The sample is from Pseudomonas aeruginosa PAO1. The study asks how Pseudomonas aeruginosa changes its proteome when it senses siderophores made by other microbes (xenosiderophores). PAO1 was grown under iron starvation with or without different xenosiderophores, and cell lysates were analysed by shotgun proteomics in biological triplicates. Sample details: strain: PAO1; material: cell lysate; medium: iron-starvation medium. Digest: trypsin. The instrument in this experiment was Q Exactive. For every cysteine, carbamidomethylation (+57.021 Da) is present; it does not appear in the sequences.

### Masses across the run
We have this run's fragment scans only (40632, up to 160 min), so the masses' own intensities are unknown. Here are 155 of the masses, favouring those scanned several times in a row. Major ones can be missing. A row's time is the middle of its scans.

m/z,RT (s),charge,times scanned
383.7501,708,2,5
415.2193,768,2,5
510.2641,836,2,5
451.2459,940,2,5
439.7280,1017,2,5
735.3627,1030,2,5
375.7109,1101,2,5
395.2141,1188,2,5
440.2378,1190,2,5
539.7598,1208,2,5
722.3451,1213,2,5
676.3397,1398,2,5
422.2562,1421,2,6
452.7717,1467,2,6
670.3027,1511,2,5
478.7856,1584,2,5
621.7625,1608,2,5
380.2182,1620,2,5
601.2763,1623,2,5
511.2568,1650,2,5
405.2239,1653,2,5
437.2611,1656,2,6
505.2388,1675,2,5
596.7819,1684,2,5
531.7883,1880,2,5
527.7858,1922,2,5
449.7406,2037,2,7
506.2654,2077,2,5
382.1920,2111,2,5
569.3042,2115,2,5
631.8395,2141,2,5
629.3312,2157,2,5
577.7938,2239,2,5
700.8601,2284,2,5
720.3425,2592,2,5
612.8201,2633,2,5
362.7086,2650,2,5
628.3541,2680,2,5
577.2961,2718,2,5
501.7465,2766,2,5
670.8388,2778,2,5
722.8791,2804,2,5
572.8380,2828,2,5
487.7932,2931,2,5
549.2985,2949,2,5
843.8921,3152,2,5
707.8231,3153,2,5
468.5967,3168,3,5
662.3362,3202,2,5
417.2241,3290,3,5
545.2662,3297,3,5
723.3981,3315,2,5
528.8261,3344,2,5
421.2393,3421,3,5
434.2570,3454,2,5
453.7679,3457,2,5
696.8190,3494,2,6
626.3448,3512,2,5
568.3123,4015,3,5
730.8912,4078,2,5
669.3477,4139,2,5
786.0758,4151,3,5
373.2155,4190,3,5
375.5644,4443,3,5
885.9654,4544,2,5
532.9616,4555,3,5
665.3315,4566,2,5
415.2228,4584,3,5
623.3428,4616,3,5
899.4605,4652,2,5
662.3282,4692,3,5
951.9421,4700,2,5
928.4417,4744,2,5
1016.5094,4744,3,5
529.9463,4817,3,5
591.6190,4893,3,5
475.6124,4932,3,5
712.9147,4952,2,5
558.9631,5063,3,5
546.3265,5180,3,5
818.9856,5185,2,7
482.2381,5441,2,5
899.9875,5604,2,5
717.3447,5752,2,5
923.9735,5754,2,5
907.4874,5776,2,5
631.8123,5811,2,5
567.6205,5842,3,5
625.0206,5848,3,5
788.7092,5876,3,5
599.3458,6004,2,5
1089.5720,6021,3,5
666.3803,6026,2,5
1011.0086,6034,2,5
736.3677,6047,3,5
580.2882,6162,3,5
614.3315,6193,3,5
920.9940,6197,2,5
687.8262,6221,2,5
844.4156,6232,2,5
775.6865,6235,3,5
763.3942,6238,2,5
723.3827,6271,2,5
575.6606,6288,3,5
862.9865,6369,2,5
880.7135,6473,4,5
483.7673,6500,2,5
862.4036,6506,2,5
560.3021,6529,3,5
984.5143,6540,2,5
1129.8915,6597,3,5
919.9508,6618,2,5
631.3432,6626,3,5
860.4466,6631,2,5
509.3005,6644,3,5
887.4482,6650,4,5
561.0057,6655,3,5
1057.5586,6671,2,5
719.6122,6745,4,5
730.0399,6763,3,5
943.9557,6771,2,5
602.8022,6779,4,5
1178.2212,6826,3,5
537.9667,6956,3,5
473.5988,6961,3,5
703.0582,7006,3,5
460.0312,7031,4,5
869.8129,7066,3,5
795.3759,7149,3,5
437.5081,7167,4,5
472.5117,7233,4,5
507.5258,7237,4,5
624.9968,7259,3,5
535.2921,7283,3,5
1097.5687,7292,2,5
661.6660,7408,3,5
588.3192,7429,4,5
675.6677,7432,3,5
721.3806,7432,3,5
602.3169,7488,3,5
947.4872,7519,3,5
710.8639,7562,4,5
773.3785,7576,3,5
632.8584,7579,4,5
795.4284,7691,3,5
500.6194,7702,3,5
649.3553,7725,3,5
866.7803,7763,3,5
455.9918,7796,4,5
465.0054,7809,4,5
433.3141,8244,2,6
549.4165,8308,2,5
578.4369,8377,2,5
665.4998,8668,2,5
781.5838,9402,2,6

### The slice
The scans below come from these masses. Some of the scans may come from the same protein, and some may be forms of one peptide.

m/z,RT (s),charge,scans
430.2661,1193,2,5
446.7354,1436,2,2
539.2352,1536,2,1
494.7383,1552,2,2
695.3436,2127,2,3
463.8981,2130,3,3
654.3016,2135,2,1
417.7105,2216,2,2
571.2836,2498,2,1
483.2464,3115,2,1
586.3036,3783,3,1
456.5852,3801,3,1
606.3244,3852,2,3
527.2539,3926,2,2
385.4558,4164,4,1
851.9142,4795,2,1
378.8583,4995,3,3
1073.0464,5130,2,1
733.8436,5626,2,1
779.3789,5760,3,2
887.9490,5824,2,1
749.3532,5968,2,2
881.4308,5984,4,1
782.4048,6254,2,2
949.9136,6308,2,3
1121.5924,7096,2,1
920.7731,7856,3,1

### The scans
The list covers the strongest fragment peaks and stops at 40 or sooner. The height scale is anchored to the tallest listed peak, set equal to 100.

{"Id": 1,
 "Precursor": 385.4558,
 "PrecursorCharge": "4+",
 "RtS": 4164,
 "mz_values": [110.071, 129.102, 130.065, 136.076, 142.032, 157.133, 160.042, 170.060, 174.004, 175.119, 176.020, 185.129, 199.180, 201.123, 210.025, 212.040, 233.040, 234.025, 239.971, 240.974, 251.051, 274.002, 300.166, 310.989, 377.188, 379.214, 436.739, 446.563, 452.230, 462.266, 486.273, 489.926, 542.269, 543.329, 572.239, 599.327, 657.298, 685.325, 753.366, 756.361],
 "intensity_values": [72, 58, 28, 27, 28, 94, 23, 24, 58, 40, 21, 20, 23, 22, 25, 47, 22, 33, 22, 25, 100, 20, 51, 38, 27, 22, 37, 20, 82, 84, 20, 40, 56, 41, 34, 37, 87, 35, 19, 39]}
Peak labels: 175.12 = y1 +R; 462.27 = y4 +SSI; 599.33 = y5 +H; 300.17 = y5++; 452.23 = y12+++; 489.93 = y13+++ +L; 185.13 = b2 +AL; 756.36 = b7; 157.13 = a2; 110.07 = immonium H
Putative peptide: ALGRNDELAHSSIR [0.90]

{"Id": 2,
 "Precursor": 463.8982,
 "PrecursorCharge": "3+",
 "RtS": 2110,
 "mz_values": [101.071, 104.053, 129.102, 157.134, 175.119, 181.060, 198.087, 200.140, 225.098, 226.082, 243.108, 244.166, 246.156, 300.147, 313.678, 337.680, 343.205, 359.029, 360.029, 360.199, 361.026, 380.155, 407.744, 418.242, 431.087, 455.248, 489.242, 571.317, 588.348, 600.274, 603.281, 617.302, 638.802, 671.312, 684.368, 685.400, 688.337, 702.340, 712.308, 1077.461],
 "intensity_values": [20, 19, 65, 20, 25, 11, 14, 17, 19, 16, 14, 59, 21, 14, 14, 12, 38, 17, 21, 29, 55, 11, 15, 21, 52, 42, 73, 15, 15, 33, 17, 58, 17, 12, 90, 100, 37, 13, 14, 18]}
Peak labels: 175.12 = y1 +R; 246.16 = y2 +A; 360.20 = y3 +N; 489.24 = y4 +E; 617.30 = y5 +Q; 688.34 = y6 +A; 1077.46 = y9 +EEM; 603.28 = y10++ +K; 638.80 = y11++ +A; 600.27 = y5-NH3; 300.15 = y5-H2O++; 671.31 = y6-NH3; 157.13 = a2; 101.07 = immonium Q; 104.05 = immonium M
Putative peptide: IAKEEMAQENAR [0.99]

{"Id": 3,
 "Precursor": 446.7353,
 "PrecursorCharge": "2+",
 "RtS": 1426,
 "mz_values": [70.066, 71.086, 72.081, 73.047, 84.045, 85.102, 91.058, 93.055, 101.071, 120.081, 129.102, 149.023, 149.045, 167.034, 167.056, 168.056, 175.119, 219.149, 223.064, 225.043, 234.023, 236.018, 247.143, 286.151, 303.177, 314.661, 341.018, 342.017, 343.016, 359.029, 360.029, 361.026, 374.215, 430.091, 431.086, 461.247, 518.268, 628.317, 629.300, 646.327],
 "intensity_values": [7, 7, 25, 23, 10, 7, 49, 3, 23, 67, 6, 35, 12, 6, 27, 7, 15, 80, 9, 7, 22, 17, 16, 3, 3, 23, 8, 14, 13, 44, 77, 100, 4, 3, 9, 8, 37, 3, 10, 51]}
Peak labels: 175.12 = y1 +R; 303.18 = y2 +Q; 374.22 = y3 +A; 461.25 = y4 +S; 518.27 = y5 +G; 646.33 = y6 +Q; 247.14 = b2 +FV; 286.15 = y2-NH3; 628.32 = y6-H2O; 629.30 = y6-NH3; 314.66 = y6-H2O++; 219.15 = a2; 72.08 = immonium V; 84.05 = immonium Q-NH3; 101.07 = immonium Q; 120.08 = immonium F
Putative peptide: FVQGSAQR [0.99]

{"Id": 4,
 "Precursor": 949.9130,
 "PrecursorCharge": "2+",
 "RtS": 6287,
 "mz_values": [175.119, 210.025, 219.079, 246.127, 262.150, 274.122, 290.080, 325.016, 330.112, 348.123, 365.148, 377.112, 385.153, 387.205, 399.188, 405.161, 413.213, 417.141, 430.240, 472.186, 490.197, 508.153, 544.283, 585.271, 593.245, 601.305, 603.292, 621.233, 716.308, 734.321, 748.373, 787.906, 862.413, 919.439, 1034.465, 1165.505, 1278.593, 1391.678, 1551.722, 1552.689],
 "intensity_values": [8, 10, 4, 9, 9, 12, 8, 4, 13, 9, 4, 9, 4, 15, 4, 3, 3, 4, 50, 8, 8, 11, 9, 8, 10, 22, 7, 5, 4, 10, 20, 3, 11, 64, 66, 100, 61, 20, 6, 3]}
Peak labels: 175.12 = y1 +R; 262.15 = y2 +S; 430.24 = y4 +PA; 544.28 = y5 +N; 601.31 = y6 +G; 748.37 = y7 +F; 862.41 = y8 +N; 919.44 = y9 +G; 1034.47 = y10 +D; 1165.51 = y11 +M; 1278.59 = y12 +L; 1391.68 = y13 +L; 219.08 = b2 +MS; 348.12 = b3 +E; 508.15 = b4 +C; 621.23 = b5 +L; 734.32 = b6 +L; 413.21 = y4-NH3; 330.11 = b3-H2O; 716.31 = b6-H2O; 593.25 = a5; 246.13 = CL-CO internal; 274.12 = CL internal; 290.08 = EC internal; 377.11 = SEC internal; 387.21 = CLL internal; 490.20 = SECL internal
Putative peptide: MSECLLMDGNFGNPASR [0.99]

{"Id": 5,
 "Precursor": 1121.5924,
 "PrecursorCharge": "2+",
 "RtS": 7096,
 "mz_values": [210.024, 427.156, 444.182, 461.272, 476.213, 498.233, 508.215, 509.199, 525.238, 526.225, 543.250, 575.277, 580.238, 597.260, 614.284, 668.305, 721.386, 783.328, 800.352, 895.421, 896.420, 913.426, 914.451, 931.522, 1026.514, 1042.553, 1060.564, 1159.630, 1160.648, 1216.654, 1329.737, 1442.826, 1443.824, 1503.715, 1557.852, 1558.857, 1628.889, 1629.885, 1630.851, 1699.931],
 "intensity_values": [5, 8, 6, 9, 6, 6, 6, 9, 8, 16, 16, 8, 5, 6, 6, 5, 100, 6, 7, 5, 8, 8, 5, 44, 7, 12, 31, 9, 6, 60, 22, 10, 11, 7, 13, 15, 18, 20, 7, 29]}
Peak labels: 461.27 = y4; 721.39 = y6 +PY; 931.52 = y8 +PI; 1060.56 = y9 +E; 1159.63 = y10 +V; 1216.65 = y11 +G; 1329.74 = y12 +L; 1442.83 = y13 +L; 1557.85 = y14 +D; 1628.89 = y15 +A; 1699.93 = y16 +A; 1042.55 = y20++; 444.18 = b5; 543.25 = b6 +V; 614.28 = b7 +A; 800.35 = b9 +AD; 913.43 = b10 +L; 1026.51 = b11 +L; 427.16 = b5-NH3; 525.24 = b6-H2O; 526.23 = b6-NH3; 597.26 = b7-NH3; 668.31 = b8-NH3; 783.33 = b9-NH3; 895.42 = b10-H2O; 896.42 = b10-NH3; 476.21 = PYSQ internal; 575.28 = PYSQV internal; 1443.82 = y13 isotope; 1558.86 = y14 isotope; 1629.89 = y15 isotope
Putative peptide: SAGNNVAADLLGVEPIPYSQVK [0.99]

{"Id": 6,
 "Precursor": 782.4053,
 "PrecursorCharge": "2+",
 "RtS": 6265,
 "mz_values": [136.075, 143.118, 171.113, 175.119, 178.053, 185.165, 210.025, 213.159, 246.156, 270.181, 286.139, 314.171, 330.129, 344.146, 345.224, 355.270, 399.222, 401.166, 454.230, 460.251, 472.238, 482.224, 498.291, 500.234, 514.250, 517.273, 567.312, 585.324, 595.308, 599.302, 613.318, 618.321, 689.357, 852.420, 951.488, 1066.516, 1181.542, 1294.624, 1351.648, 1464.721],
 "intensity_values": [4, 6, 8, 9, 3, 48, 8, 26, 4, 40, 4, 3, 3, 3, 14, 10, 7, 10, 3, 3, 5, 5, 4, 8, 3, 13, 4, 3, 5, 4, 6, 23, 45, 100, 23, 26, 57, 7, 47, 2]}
Peak labels: 175.12 = y1 +R; 246.16 = y2 +A; 345.22 = y3 +V; 460.25 = y4 +D; 517.27 = y5 +G; 618.32 = y6 +T; 689.36 = y7 +A; 852.42 = y8 +Y; 951.49 = y9 +V; 1066.52 = y10 +D; 1181.54 = y11 +D; 1294.62 = y12 +L; 1351.65 = y13 +G; 1464.72 = y14 +L; 213.16 = b2 +VL; 270.18 = b3 +G; 498.29 = b5 +LD; 613.32 = b6 +D; 595.31 = b6-H2O; 185.17 = a2; 585.32 = a6; 143.12 = LG-CO internal; 171.11 = LG internal; 286.14 = GLD internal; 330.13 = DDV internal; 344.15 = LDD internal; 399.22 = LGLD internal; 401.17 = GLDD internal; 136.08 = immonium Y
Putative peptide: VLGLDDVYATGDVAR [0.99]

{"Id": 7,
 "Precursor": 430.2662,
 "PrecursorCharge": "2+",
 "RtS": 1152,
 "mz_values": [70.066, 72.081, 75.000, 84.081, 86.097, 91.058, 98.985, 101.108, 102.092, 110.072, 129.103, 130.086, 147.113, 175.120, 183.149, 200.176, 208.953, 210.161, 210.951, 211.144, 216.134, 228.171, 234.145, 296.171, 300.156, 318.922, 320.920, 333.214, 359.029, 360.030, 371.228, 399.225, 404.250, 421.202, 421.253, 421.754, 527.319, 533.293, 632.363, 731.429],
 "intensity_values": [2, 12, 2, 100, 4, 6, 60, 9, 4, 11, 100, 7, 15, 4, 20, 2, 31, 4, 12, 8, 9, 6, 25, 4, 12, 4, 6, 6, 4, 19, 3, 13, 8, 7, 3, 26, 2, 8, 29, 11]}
Peak labels: 147.11 = y1 +K; 234.15 = y2 +S; 333.21 = y3 +V; 404.25 = y4 +A; 533.29 = y5 +E; 632.36 = y6 +V; 731.43 = y7 +V; 228.17 = b2 +KV; 527.32 = b5 +VEA; 129.10 = y1-H2O; 130.09 = y1-NH3; 216.13 = y2-H2O; 210.16 = b2-H2O; 211.14 = b2-NH3; 101.11 = a1; 200.18 = a2; 421.75 = parent-NH3++; 300.16 = VEA internal; 399.23 = VVEA internal; 72.08 = immonium V; 84.08 = immonium K-NH3
Putative peptide: KVVEAVSK [0.99]

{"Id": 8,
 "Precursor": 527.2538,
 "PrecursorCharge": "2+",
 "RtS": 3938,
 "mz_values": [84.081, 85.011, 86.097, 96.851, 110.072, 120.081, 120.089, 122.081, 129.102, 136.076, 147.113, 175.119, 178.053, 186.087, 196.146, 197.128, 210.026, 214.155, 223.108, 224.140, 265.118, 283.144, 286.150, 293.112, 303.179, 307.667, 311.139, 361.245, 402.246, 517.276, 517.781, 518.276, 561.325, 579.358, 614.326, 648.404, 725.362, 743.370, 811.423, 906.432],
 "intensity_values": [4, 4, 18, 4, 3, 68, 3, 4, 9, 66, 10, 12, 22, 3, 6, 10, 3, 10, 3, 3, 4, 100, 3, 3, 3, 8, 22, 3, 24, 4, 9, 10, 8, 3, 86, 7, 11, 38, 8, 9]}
Peak labels: 175.12 = y1 +R; 303.18 = y2 +Q; 402.25 = y3 +V; 517.28 = y4 +D; 614.33 = y5 +P; 307.67 = y5++; 743.37 = y6 +E; 906.43 = y7 +Y; 311.14 = b2 +FY; 286.15 = y2-NH3; 725.36 = y6-H2O; 283.14 = a2; 265.12 = YE-CO internal; 293.11 = YE internal; 120.08 = immonium F; 136.08 = immonium Y
Putative peptide: FYEPDVQR [0.99]

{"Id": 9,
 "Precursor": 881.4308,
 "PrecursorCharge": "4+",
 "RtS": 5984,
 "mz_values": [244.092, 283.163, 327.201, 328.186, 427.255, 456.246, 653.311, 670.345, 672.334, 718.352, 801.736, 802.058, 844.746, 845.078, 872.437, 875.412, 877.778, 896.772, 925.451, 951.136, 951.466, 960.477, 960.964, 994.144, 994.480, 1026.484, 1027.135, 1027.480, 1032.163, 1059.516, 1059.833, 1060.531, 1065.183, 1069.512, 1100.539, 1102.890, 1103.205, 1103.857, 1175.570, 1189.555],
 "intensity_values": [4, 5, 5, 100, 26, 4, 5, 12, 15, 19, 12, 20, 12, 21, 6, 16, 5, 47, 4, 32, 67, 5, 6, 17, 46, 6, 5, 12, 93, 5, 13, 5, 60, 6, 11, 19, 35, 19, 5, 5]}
Peak labels: none made
Putative peptide: no peptide assigned
Part of the spectrum fits: DVLVNEYGVEGGRVNAVGYGESRPVADNATAEGR, 4+, precursor 880.93. Ions: 328.19 = b3; 427.26 = b4; 670.35 = b6; 718.35 = y7; 1100.54 = y11

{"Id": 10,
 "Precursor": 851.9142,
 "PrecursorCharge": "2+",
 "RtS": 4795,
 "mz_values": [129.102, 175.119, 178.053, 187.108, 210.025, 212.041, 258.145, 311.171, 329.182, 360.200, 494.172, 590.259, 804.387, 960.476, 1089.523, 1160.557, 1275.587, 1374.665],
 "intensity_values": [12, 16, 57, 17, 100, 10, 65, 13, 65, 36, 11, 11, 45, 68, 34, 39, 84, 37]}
Peak labels: 175.12 = y1 +R; 360.20 = y3 +GQ; 590.26 = y5 +DD; 804.39 = y7 +TL; 960.48 = y9 +GV; 1089.52 = y10 +E; 1160.56 = y11 +A; 1275.59 = y12 +D; 1374.67 = y13 +V; 187.11 = b2 +SV; 258.15 = b3 +A; 329.18 = b4 +A; 311.17 = b4-H2O
Putative peptide: SVAAVDAEGVTLDDGQR [0.99]

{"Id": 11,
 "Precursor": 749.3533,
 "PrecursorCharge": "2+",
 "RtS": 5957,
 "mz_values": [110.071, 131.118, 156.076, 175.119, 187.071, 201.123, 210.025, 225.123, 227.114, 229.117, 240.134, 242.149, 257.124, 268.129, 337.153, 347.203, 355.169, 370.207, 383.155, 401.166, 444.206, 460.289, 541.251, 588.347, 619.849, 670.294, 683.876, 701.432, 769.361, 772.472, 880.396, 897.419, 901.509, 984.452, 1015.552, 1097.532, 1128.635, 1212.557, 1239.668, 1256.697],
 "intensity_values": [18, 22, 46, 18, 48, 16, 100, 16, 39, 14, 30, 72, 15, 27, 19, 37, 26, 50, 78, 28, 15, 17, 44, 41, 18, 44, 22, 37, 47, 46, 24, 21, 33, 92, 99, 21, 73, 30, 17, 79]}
Peak labels: 156.08 = y1 +H; 227.11 = y2 +A; 355.17 = y3 +Q; 541.25 = y4 +W; 670.29 = y5 +E; 769.36 = y6 +V; 897.42 = y7 +Q; 984.45 = y8 +S; 1097.53 = y9 +L; 1212.56 = y10 +D; 187.07 = b2 +EG; 401.17 = b4 +VD; 880.40 = y7-NH3; 268.13 = b3-H2O; 383.16 = b4-H2O; 201.12 = LS internal; 229.12 = DL internal; 444.21 = DLSQ internal; 110.07 = immonium H
Putative peptide: EGVDLSQVEWQAH [0.99]
Probably mixed in: IQQLNEAIQIATR, 2+, precursor 749.42. Ions: 175.12 = y1; 242.15 = b2; 347.20 = y3; 370.21 = b3; 460.29 = y4; 588.35 = y5; 701.43 = y6; 772.47 = y7; 901.51 = y8; 1015.55 = y9; 1128.64 = y10; 1256.70 = y11

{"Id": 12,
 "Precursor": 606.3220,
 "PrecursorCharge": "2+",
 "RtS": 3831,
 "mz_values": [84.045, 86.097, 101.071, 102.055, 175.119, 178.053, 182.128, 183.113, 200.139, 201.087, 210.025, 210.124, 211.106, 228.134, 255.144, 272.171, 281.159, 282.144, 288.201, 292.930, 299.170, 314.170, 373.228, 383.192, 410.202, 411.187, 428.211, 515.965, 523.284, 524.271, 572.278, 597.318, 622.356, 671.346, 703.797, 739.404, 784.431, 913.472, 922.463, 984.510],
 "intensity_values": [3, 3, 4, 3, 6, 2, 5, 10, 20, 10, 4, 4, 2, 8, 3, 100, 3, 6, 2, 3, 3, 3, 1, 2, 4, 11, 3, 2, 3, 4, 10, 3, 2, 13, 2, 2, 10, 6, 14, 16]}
Peak labels: 175.12 = y1 +R; 272.17 = y2 +P; 572.28 = y5 +NAD; 671.35 = y6 +V; 784.43 = y7 +L; 913.47 = y8 +E; 984.51 = y9 +A; 228.13 = b2 +QV; 299.17 = b3 +A; 428.21 = b4 +E; 255.14 = y2-NH3; 210.12 = b2-H2O; 211.11 = b2-NH3; 281.16 = b3-H2O; 282.14 = b3-NH3; 410.20 = b4-H2O; 411.19 = b4-NH3; 523.28 = b5-H2O; 524.27 = b5-NH3; 622.36 = b6-H2O; 922.46 = b9-H2O; 101.07 = a1; 200.14 = a2; 597.32 = parent-H2O++; 201.09 = AE internal; 314.17 = AEL internal; 84.05 = immonium E-H2O; 86.10 = immonium L/I; 102.06 = immonium E
Putative peptide: QVAELVNADPR [0.99]

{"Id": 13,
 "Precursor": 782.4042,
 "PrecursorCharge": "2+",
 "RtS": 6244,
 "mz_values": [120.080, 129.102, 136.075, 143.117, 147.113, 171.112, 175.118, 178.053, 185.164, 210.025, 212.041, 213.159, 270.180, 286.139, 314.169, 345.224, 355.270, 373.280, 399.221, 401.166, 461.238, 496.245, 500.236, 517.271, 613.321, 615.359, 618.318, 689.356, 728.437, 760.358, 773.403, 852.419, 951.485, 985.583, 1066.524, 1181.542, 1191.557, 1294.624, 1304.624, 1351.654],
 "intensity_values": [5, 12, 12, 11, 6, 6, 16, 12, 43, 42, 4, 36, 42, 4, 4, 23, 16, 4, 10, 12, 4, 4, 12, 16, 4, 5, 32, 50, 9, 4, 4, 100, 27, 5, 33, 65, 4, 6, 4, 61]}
The same precursor as scan 6 and at about the same time. The peaks in common include that scan's y5, y6, y7, y8, y9, y11, y12 and y13.
Peak labels: 175.12 = y1 +R; 345.22 = y3 +VA; 517.27 = y5 +GD; 618.32 = y6 +T; 689.36 = y7 +A; 852.42 = y8 +Y; 951.49 = y9 +V; 1181.54 = y11 +DD; 1294.62 = y12 +L; 1351.65 = y13 +G; 213.16 = b2 +VL; 270.18 = b3 +G; 613.32 = b6 +LDD; 185.16 = a2; 773.40 = parent-H2O++; 143.12 = LG-CO internal; 171.11 = LG internal; 286.14 = GLD internal; 399.22 = LGLD internal; 401.17 = GLDD internal; 136.08 = immonium Y
Putative peptide: VLGLDDVYATGDVAR [0.99]

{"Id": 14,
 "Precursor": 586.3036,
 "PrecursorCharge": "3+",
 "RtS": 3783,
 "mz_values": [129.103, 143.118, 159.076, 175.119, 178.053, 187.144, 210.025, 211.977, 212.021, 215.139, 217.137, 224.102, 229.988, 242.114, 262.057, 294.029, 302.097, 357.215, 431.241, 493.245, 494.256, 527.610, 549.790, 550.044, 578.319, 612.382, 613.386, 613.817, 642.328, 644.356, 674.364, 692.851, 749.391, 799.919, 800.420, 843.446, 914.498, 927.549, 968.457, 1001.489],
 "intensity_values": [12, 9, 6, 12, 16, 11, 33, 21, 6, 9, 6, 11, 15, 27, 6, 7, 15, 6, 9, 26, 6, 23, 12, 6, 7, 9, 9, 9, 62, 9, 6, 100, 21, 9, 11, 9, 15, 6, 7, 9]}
Peak labels: 175.12 = y1 +R; 431.24 = y4 +AQG; 493.25 = y9++; 549.79 = y10++ +I; 613.82 = y11++ +Q; 642.33 = y12++ +G; 692.85 = y13++ +T; 749.39 = y14++ +L; 799.92 = y15++ +T; 159.08 = b2 +AS; 968.46 = y9-NH3; 242.11 = b3-H2O; 187.14 = TL-CO internal; 215.14 = TL internal; 800.42 = y15++ isotope
Putative peptide: ASTLTGQIPGERDAQGR [0.99]

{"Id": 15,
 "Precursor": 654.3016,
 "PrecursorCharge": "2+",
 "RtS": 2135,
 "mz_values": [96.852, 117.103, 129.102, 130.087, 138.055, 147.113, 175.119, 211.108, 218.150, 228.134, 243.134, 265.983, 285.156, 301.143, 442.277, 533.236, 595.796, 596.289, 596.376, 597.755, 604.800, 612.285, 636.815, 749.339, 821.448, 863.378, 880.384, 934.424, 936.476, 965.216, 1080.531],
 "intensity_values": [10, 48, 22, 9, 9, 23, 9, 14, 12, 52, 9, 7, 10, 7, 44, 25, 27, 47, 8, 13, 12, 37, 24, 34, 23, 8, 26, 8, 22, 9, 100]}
Peak labels: 175.12 = y1 +R; 612.29 = y6; 749.34 = y7 +H; 880.38 = y8 +M; 533.24 = y10++ +GQ; 597.76 = y11++ +E; 243.13 = b2 +IE
Putative peptide: IEGQMHGGGHER [0.99]
Probably mixed in: VQGSDGKFEAAAK, 2+, precursor 654.33. Ions: 147.11 = y1; 218.15 = y2; 228.13 = b2; 285.16 = b3; 821.45 = y8; 936.48 = y9; 1080.53 = y11

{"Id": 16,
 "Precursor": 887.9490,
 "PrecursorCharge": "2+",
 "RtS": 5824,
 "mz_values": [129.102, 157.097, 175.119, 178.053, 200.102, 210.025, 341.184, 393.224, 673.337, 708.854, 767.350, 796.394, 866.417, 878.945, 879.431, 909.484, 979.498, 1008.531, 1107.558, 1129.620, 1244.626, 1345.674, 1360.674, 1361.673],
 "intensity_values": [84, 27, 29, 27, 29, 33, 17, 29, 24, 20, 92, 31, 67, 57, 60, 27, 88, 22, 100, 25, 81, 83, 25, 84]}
Peak labels: 175.12 = y1 +R; 393.22 = y3 +AF; 767.35 = y7; 866.42 = y8 +V; 979.50 = y9 +I; 1107.56 = y10 +Q; 1244.63 = y11 +H; 1345.67 = y12 +T; 673.34 = y12++; 708.85 = y13++ +A; 796.39 = b8; 909.48 = b9 +I; 341.18 = b4-H2O; 878.95 = parent-H2O++; 879.43 = parent-NH3++; 129.10 = VG-CO internal; 157.10 = VG internal
Putative peptide: SGTLATHQIVGMGEAFR [0.99]

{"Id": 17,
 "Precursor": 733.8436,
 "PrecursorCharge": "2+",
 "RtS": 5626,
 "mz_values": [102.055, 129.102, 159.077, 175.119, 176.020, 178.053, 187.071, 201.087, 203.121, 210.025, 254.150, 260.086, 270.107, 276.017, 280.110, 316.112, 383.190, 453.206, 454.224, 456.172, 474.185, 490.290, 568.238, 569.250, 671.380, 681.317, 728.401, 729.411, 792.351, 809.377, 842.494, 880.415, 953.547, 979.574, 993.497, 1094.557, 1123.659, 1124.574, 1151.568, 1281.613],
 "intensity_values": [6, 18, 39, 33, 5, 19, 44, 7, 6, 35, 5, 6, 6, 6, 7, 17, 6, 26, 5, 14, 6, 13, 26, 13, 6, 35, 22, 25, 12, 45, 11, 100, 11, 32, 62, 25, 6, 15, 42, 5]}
Peak labels: 175.12 = y1 +R; 453.21 = y3 +YD; 568.24 = y4 +D; 681.32 = y5 +L; 809.38 = y6 +Q; 880.42 = y7 +A; 993.50 = y8 +L; 1094.56 = y9 +T; 1151.57 = y10 +G; 187.07 = b2 +DA; 316.11 = b3 +E; 474.19 = b5 +GT; 792.35 = y6-NH3; 456.17 = b5-H2O; 569.25 = b6-H2O; 159.08 = a2; 201.09 = AE internal; 102.06 = immonium E
Putative peptide: DAEGTLAQLDYDR [0.99]

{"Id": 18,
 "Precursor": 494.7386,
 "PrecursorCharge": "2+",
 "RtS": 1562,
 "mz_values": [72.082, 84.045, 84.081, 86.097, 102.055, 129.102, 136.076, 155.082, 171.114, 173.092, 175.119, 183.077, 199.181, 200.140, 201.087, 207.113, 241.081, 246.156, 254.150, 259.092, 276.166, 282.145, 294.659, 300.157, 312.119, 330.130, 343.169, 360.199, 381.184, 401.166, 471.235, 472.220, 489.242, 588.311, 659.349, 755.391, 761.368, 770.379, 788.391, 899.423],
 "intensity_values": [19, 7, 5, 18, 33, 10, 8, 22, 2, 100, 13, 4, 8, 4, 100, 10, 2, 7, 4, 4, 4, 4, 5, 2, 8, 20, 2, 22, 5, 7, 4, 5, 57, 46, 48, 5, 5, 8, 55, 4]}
Peak labels: 175.12 = y1 +R; 246.16 = y2 +A; 360.20 = y3 +N; 489.24 = y4 +E; 588.31 = y5 +V; 294.66 = y5++; 659.35 = y6 +A; 788.39 = y7 +E; 201.09 = b2 +AE; 330.13 = b3 +E; 401.17 = b4 +A; 343.17 = y3-NH3; 471.24 = y4-H2O; 472.22 = y4-NH3; 770.38 = y7-H2O; 899.42 = y8-H2O; 183.08 = b2-H2O; 312.12 = b3-H2O; 173.09 = a2; 171.11 = AV internal; 241.08 = EE-H2O internal; 259.09 = EE internal; 282.15 = EAV-H2O internal; 300.16 = EAV internal; 72.08 = immonium V; 84.05 = immonium E-H2O; 102.06 = immonium E
Putative peptide: AEEAVENAR [0.99]

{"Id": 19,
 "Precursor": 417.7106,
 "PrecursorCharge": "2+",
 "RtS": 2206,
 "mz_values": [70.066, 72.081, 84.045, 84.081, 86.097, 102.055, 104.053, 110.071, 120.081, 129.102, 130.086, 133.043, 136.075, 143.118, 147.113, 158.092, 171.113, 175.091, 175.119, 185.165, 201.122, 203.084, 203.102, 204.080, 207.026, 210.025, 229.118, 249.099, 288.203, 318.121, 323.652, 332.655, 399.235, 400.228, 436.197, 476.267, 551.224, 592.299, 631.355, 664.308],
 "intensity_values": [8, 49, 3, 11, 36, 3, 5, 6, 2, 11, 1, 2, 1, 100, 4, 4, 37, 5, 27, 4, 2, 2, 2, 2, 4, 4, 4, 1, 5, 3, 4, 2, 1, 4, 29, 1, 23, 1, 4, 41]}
Peak labels: 175.12 = y1 +R; 436.20 = y3 +TC; 551.22 = y4 +D; 664.31 = y5 +L; 332.66 = y5++; 171.11 = b2 +AV; 158.09 = y1-NH3; 318.12 = y2-NH3; 323.65 = y5-H2O++; 143.12 = a2; 201.12 = LD-CO internal; 229.12 = LD internal; 72.08 = immonium V; 86.10 = immonium L/I; 133.04 = immonium C(cam)
Putative peptide: AVLDTCR [0.95]

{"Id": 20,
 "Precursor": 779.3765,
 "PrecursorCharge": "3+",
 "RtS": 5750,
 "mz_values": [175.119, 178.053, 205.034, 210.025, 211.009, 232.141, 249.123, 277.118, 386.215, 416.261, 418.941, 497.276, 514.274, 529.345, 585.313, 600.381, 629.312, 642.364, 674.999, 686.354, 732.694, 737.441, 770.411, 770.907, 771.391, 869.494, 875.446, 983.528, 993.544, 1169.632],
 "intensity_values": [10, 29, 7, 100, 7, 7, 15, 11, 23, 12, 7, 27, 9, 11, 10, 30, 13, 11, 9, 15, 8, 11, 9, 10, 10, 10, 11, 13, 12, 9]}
Peak labels: 175.12 = y1 +R; 232.14 = y2 +G; 416.26 = y4 +AL; 529.35 = y5 +I; 600.38 = y6 +A; 737.44 = y7 +H; 629.31 = y11++
Putative peptide: AATDDLGNHALMTCQHAIALGR [0.90]

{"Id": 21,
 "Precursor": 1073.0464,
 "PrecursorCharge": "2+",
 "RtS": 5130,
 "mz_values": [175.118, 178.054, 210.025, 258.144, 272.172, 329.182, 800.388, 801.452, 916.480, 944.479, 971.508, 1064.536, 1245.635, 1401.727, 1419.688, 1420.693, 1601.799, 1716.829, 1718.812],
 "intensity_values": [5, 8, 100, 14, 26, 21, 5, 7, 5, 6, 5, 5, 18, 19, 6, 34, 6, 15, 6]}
Peak labels: 801.45 = y7; 916.48 = y8 +D; 1245.64 = y11 +TLD; 1401.73 = y13 +GV; 1601.80 = y15 +AE; 1716.83 = y16 +D; 258.14 = b3 +SVA; 329.18 = b4 +A
Putative peptide: SVAAVDAEGVTLDDGQRIEAK at M+1 [0.90]

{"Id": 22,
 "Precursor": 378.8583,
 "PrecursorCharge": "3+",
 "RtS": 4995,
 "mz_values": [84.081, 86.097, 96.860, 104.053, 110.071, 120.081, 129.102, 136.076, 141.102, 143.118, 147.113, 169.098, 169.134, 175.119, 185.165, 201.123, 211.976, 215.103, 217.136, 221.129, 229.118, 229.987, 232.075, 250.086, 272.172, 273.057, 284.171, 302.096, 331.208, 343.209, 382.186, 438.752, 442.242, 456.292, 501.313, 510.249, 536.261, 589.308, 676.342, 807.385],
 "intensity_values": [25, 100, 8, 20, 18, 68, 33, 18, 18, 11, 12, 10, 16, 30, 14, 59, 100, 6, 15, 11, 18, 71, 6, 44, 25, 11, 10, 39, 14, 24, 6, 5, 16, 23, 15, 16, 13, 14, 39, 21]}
Peak labels: 147.11 = y1 +K; 284.17 = y2 +H; 442.24 = y4 +SA; 589.31 = y5 +F; 676.34 = y6 +S; 807.39 = y7 +M; 215.10 = b2 +VD; 129.10 = y1-H2O; 84.08 = immonium K-NH3; 86.10 = immonium L/I; 104.05 = immonium M; 110.07 = immonium H; 120.08 = immonium F
Putative peptide: VDLMSFSAHK [0.99]

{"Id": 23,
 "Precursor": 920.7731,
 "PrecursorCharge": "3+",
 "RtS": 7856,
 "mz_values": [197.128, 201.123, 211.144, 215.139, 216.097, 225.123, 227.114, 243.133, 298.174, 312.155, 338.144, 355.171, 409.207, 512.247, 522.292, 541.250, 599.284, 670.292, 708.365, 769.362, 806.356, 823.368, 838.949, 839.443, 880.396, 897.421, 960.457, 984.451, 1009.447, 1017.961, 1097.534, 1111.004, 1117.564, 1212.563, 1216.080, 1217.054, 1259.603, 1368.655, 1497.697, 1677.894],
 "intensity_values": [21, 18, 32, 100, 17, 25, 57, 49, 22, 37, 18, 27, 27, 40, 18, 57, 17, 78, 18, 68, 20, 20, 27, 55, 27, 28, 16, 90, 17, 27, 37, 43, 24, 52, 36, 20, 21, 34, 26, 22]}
Against scan 11, this peptide measures about 1262.61 Da heavier. The peaks in common include scan 11's y3, y4, y5, y6, y7, y8, y9 and y10.
Peak labels: 227.11 = y2 +AH; 355.17 = y3 +Q; 541.25 = y4 +W; 670.29 = y5 +E; 769.36 = y6 +V; 897.42 = y7 +Q; 984.45 = y8 +S; 1097.53 = y9 +L; 1212.56 = y10 +D; 1368.66 = y12 +GV; 1497.70 = y13 +E; 960.46 = y16++ +MYK; 1017.96 = y17++ +D; 1111.00 = y18++ +W; 1216.08 = y20++ +PL; 243.13 = b2 +EL; 338.14 = y3-NH3; 880.40 = y7-NH3; 1009.45 = y17-NH3++; 225.12 = b2-H2O; 312.16 = b3-H2O; 409.21 = b4-H2O; 522.29 = b5-H2O; 708.37 = b6-H2O; 215.14 = a2; 201.12 = LS internal; 211.14 = PL internal; 216.10 = SQ internal; 298.17 = LSP internal; 512.25 = PLWD internal; 806.36 = PLWDMY internal
Putative peptide: ELSPLWDMYKEGVDLSQVEWQAH [0.99]

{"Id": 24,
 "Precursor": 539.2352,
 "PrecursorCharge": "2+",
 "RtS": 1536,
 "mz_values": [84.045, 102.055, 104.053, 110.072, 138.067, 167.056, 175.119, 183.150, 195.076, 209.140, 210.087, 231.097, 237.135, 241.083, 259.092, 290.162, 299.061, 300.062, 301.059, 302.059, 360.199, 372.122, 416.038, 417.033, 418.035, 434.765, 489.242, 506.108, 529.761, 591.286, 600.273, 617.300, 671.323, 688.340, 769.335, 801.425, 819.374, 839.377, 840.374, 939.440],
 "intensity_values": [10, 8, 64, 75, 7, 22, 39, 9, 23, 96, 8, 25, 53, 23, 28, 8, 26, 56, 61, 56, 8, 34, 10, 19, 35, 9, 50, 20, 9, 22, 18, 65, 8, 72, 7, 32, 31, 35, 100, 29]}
Compared with scan 2, this peptide measures about 312.22 Da lighter. Shared peaks include scan 2's y1, y3, y4, y5 and y6.
Peak labels: 175.12 = y1 +R; 360.20 = y3 +NA; 489.24 = y4 +E; 617.30 = y5 +Q; 688.34 = y6 +A; 819.37 = y7 +M; 259.09 = b2 +EE; 600.27 = y5-NH3; 241.08 = b2-H2O; 372.12 = b3-H2O; 102.06 = a1; 231.10 = a2; 84.05 = immonium E-H2O; 104.05 = immonium M
Putative peptide: EEMAQENAR [0.99]

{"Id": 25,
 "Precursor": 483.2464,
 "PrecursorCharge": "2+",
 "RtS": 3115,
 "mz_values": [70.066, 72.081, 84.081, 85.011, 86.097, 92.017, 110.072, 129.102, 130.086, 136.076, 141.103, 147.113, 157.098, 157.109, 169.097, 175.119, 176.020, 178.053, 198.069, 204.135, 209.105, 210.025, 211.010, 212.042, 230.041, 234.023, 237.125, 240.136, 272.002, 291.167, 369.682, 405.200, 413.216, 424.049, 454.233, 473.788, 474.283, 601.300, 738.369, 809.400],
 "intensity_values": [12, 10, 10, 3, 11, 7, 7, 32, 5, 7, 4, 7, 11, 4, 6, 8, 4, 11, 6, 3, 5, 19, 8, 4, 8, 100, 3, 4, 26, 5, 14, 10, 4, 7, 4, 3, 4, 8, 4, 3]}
Peak labels: 147.11 = y1 +K; 204.14 = y2 +G; 291.17 = y3 +S; 454.23 = y4 +Y; 601.30 = y5 +F; 369.68 = y6++ +H; 809.40 = y7 +A; 405.20 = y7++; 157.10 = b2 +GV; 130.09 = y1-NH3; 129.10 = a2; 72.08 = immonium V; 84.08 = immonium K-NH3; 110.07 = immonium H; 136.08 = immonium Y
Putative peptide: GVAHFYSGK [0.99]

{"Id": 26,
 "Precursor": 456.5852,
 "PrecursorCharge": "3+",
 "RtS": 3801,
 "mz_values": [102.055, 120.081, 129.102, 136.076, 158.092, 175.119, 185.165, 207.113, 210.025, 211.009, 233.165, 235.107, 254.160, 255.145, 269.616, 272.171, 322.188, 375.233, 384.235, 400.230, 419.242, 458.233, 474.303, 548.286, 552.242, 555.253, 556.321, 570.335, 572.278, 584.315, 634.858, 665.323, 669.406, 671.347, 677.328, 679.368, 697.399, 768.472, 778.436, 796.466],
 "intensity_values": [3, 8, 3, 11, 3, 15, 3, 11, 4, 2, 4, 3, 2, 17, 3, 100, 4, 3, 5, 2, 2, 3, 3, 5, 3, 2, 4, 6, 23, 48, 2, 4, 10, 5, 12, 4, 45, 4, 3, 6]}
Relative to scan 12, the neutral mass is about 156.10 Da heavier. Shared peaks include scan 12's y1, y2, y5 and y6. Shifted by that mass: that scan's b2 to 384.24 (b3 here), b4 to 584.32 (b5 here).
Peak labels: 175.12 = y1 +R; 272.17 = y2 +P; 458.23 = y4 +AD; 572.28 = y5 +N; 671.35 = y6 +V; 384.24 = b3 +RQV; 584.32 = b5 +AE; 697.40 = b6 +L; 796.47 = b7 +V; 158.09 = y1-NH3; 254.16 = y2-H2O; 255.15 = y2-NH3; 555.25 = y5-NH3; 556.32 = a5; 669.41 = a6; 768.47 = a7; 102.06 = immonium E
Putative peptide: RQVAELVNADPR [0.99]

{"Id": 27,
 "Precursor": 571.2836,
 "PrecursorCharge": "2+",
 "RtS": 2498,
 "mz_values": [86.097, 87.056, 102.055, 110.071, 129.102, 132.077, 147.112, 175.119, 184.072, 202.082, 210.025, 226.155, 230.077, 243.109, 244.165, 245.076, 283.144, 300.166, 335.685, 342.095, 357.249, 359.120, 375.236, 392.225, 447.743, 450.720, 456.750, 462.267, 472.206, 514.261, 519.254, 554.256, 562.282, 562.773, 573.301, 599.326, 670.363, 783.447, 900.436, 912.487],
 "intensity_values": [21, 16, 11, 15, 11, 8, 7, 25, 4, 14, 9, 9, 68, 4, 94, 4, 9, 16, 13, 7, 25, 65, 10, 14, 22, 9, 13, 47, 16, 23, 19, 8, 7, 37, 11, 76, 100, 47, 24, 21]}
Relative to scan 1, this peptide measures about 397.24 Da lighter. Recurring here: that scan's y1, y4, y5 and y5++. Moved by the same mass: that scan's b7 to 359.12 (b3 here).
Peak labels: 175.12 = y1 +R; 375.24 = y3 +SI; 462.27 = y4 +S; 599.33 = y5 +H; 300.17 = y5++; 670.36 = y6 +A; 335.69 = y6++; 783.45 = y7 +L; 392.23 = y7++; 912.49 = y8 +E; 456.75 = y8++; 514.26 = y9++ +D; 230.08 = b2 +ND; 359.12 = b3 +E; 472.21 = b4 +L; 447.74 = y8-H2O++; 342.10 = b3-NH3; 87.06 = a1; 202.08 = a2; 562.28 = parent-H2O++; 562.77 = parent-NH3++; 245.08 = DE internal; 86.10 = immonium L/I; 102.06 = immonium E; 110.07 = immonium H
Putative peptide: NDELAHSSIR [0.99]

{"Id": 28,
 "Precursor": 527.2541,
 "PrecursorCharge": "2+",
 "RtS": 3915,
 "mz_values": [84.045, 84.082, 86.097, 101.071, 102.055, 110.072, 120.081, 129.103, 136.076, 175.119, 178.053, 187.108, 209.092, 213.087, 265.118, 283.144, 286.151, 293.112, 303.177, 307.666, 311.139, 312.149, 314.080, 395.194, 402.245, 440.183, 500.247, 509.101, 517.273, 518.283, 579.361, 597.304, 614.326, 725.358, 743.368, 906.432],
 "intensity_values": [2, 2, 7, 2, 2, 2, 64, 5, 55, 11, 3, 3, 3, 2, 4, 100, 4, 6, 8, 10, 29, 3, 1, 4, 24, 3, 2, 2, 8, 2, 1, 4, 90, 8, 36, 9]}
The same precursor as scan 8 and at about the same time. The peaks in common include scan 8's y1, y2, y3, y4, y5, y5++, y6 and y7.
Peak labels: 175.12 = y1 +R; 303.18 = y2 +Q; 402.25 = y3 +V; 517.27 = y4 +D; 614.33 = y5 +P; 307.67 = y5++; 743.37 = y6 +E; 906.43 = y7 +Y; 311.14 = b2 +FY; 440.18 = b3 +E; 286.15 = y2-NH3; 500.25 = y4-NH3; 597.30 = y5-NH3; 725.36 = y6-H2O; 283.14 = a2; 213.09 = PD internal; 265.12 = YE-CO internal; 293.11 = YE internal; 84.05 = immonium E-H2O; 101.07 = immonium Q; 102.06 = immonium E; 120.08 = immonium F; 136.08 = immonium Y
Putative peptide: FYEPDVQR [0.99]

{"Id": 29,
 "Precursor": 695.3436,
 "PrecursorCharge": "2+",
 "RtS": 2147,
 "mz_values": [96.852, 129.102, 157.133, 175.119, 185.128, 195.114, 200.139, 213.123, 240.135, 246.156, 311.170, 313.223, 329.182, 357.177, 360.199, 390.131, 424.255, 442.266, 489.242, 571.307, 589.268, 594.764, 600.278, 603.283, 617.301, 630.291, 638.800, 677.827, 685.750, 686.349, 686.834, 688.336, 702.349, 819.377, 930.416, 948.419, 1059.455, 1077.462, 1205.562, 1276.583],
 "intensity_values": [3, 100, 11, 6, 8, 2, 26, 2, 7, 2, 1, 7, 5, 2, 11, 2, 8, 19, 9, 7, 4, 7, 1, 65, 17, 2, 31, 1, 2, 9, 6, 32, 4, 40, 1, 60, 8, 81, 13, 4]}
Same neutral mass as scan 2, in a different charge state. The peaks in common include scan 2's y2, y3, y4, y5, y6, y9, y10++ and y11++.
Peak labels: 175.12 = y1 +R; 246.16 = y2 +A; 360.20 = y3 +N; 489.24 = y4 +E; 617.30 = y5 +Q; 688.34 = y6 +A; 819.38 = y7 +M; 948.42 = y8 +E; 1077.46 = y9 +E; 1205.56 = y10 +K; 603.28 = y10++; 1276.58 = y11 +A; 638.80 = y11++; 185.13 = b2 +IA; 313.22 = b3 +K; 442.27 = b4 +E; 571.31 = b5 +E; 702.35 = b6 +M; 600.28 = y5-NH3; 930.42 = y8-H2O; 1059.46 = y9-H2O; 594.76 = y10-NH3++; 630.29 = y11-NH3++; 424.26 = b4-H2O; 157.13 = a2; 686.83 = parent-NH3++; 200.14 = AK internal; 311.17 = AKE-H2O internal; 329.18 = AKE internal; 390.13 = EEM internal
Putative peptide: IAKEEMAQENAR [0.99]

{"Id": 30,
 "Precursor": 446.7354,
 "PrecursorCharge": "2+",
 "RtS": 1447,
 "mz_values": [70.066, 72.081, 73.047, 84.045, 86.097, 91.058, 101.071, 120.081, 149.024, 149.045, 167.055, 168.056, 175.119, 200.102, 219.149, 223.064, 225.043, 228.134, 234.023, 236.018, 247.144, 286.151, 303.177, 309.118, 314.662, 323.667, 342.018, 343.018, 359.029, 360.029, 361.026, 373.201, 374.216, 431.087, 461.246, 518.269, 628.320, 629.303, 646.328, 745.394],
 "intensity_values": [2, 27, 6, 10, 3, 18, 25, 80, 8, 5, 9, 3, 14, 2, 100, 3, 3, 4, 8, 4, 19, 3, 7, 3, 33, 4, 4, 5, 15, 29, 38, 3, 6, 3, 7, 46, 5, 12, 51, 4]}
The same precursor as scan 3 and at about the same time. Shared peaks include scan 3's b2, y1, y2, y3, y4, y5 and y6.
Peak labels: 175.12 = y1 +R; 303.18 = y2 +Q; 374.22 = y3 +A; 461.25 = y4 +S; 518.27 = y5 +G; 646.33 = y6 +Q; 323.67 = y6++; 745.39 = y7 +V; 373.20 = y7++; 247.14 = b2 +FV; 286.15 = y2-NH3; 628.32 = y6-H2O; 629.30 = y6-NH3; 314.66 = y6-H2O++; 219.15 = a2; 200.10 = AQ internal; 228.13 = VQ internal; 72.08 = immonium V; 84.05 = immonium Q-NH3; 101.07 = immonium Q; 120.08 = immonium F
Putative peptide: FVQGSAQR [0.99]

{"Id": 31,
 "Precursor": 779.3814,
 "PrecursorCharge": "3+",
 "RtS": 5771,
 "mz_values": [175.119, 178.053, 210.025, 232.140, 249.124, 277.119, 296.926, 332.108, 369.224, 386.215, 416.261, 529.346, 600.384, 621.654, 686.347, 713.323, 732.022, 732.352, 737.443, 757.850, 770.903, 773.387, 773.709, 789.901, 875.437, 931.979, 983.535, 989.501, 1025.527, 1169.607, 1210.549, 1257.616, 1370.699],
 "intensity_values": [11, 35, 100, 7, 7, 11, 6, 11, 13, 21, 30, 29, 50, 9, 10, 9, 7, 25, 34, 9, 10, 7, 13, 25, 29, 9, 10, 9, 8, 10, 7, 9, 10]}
The same precursor as scan 20 and at about the same time. The peaks in common include scan 20's y1, y2, y4, y5, y6 and y7.
Peak labels: 175.12 = y1 +R; 232.14 = y2 +G; 416.26 = y4 +AL; 529.35 = y5 +I; 600.38 = y6 +A; 737.44 = y7 +H; 369.22 = y7++; 1025.53 = y9 +CQ; 1257.62 = y11 +MT; 1370.70 = y12 +L; 789.90 = y14++ +HA; 875.44 = y16++ +GN; 931.98 = y17++ +L; 989.50 = y18++ +D; 732.02 = y20+++ +TD; 1210.55 = b12; 773.71 = parent-NH3+++; 332.11 = TDD internal
Putative peptide: AATDDLGNHALMTCQHAIALGR [0.99]

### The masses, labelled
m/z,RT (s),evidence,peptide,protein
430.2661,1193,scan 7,KVVEAVSK,iscS
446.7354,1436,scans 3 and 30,FVQGSAQR,FAD/NAD(P)-binding domain-containing protein (Q9I0F1)
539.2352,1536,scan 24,EEMAQENAR,iscS
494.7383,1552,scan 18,AEEAVENAR,iscS
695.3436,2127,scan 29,IAKEEMAQENAR,iscS
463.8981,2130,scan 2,IAKEEMAQENAR,iscS
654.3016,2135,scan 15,IEGQMHGGGHER,iscS
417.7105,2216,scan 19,AVLDTCR,iscS
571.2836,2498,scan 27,NDELAHSSIR,iscS
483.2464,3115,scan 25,GVAHFYSGK,iscS
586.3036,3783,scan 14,ASTLTGQIPGERDAQGR,FAD/NAD(P)-binding domain-containing protein (Q9I0F1)
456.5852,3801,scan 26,RQVAELVNADPR,iscS
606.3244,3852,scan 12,QVAELVNADPR,iscS
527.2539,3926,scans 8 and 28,FYEPDVQR,FAD/NAD(P)-binding domain-containing protein (Q9I0F1)
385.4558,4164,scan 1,ALGRNDELAHSSIR,iscS
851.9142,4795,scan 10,SVAAVDAEGVTLDDGQR,FAD/NAD(P)-binding domain-containing protein (Q9I0F1)
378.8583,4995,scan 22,VDLMSFSAHK,iscS
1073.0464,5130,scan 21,SVAAVDAEGVTLDDGQRIEAK at M+1,FAD/NAD(P)-binding domain-containing protein (Q9I0F1)
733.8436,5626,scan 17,DAEGTLAQLDYDR,FAD/NAD(P)-binding domain-containing protein (Q9I0F1)
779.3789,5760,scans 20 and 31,AATDDLGNHALMTCQHAIALGR,FAD/NAD(P)-binding domain-containing protein (Q9I0F1)
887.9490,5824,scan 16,SGTLATHQIVGMGEAFR,iscS
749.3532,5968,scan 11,EGVDLSQVEWQAH,iscS
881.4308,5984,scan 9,unassigned,-
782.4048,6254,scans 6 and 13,VLGLDDVYATGDVAR,FAD/NAD(P)-binding domain-containing protein (Q9I0F1)
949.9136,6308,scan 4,MSECLLMDGNFGNPASR,iscS
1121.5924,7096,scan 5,SAGNNVAADLLGVEPIPYSQVK,FAD/NAD(P)-binding domain-containing protein (Q9I0F1)
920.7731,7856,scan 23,ELSPLWDMYKEGVDLSQVEWQAH,iscS

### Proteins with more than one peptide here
- Scans 1, 2, 4, 7, 11, 12, 15, 16, 18, 19, 22, 23, 24, 25, 26, 27 and 29: 16 peptides of Cysteine desulfurase IscS (iscS, Q9HXI8). These scans cover residues 23-39, 47-67, 85-93, 106-112, 197-206, 226-237, 241-269, 341-354, 372-379 and 382-404 of its 404 residues.
- Scans 3, 5, 6, 8, 10, 13, 14, 17, 20, 21, 28, 30 and 31: 9 peptides of FAD/NAD(P)-binding domain-containing protein (PA2691, Q9I0F1). These scans cover residues 50-57, 73-80, 92-104, 225-245, 255-271 and 280-338 of its 401 residues.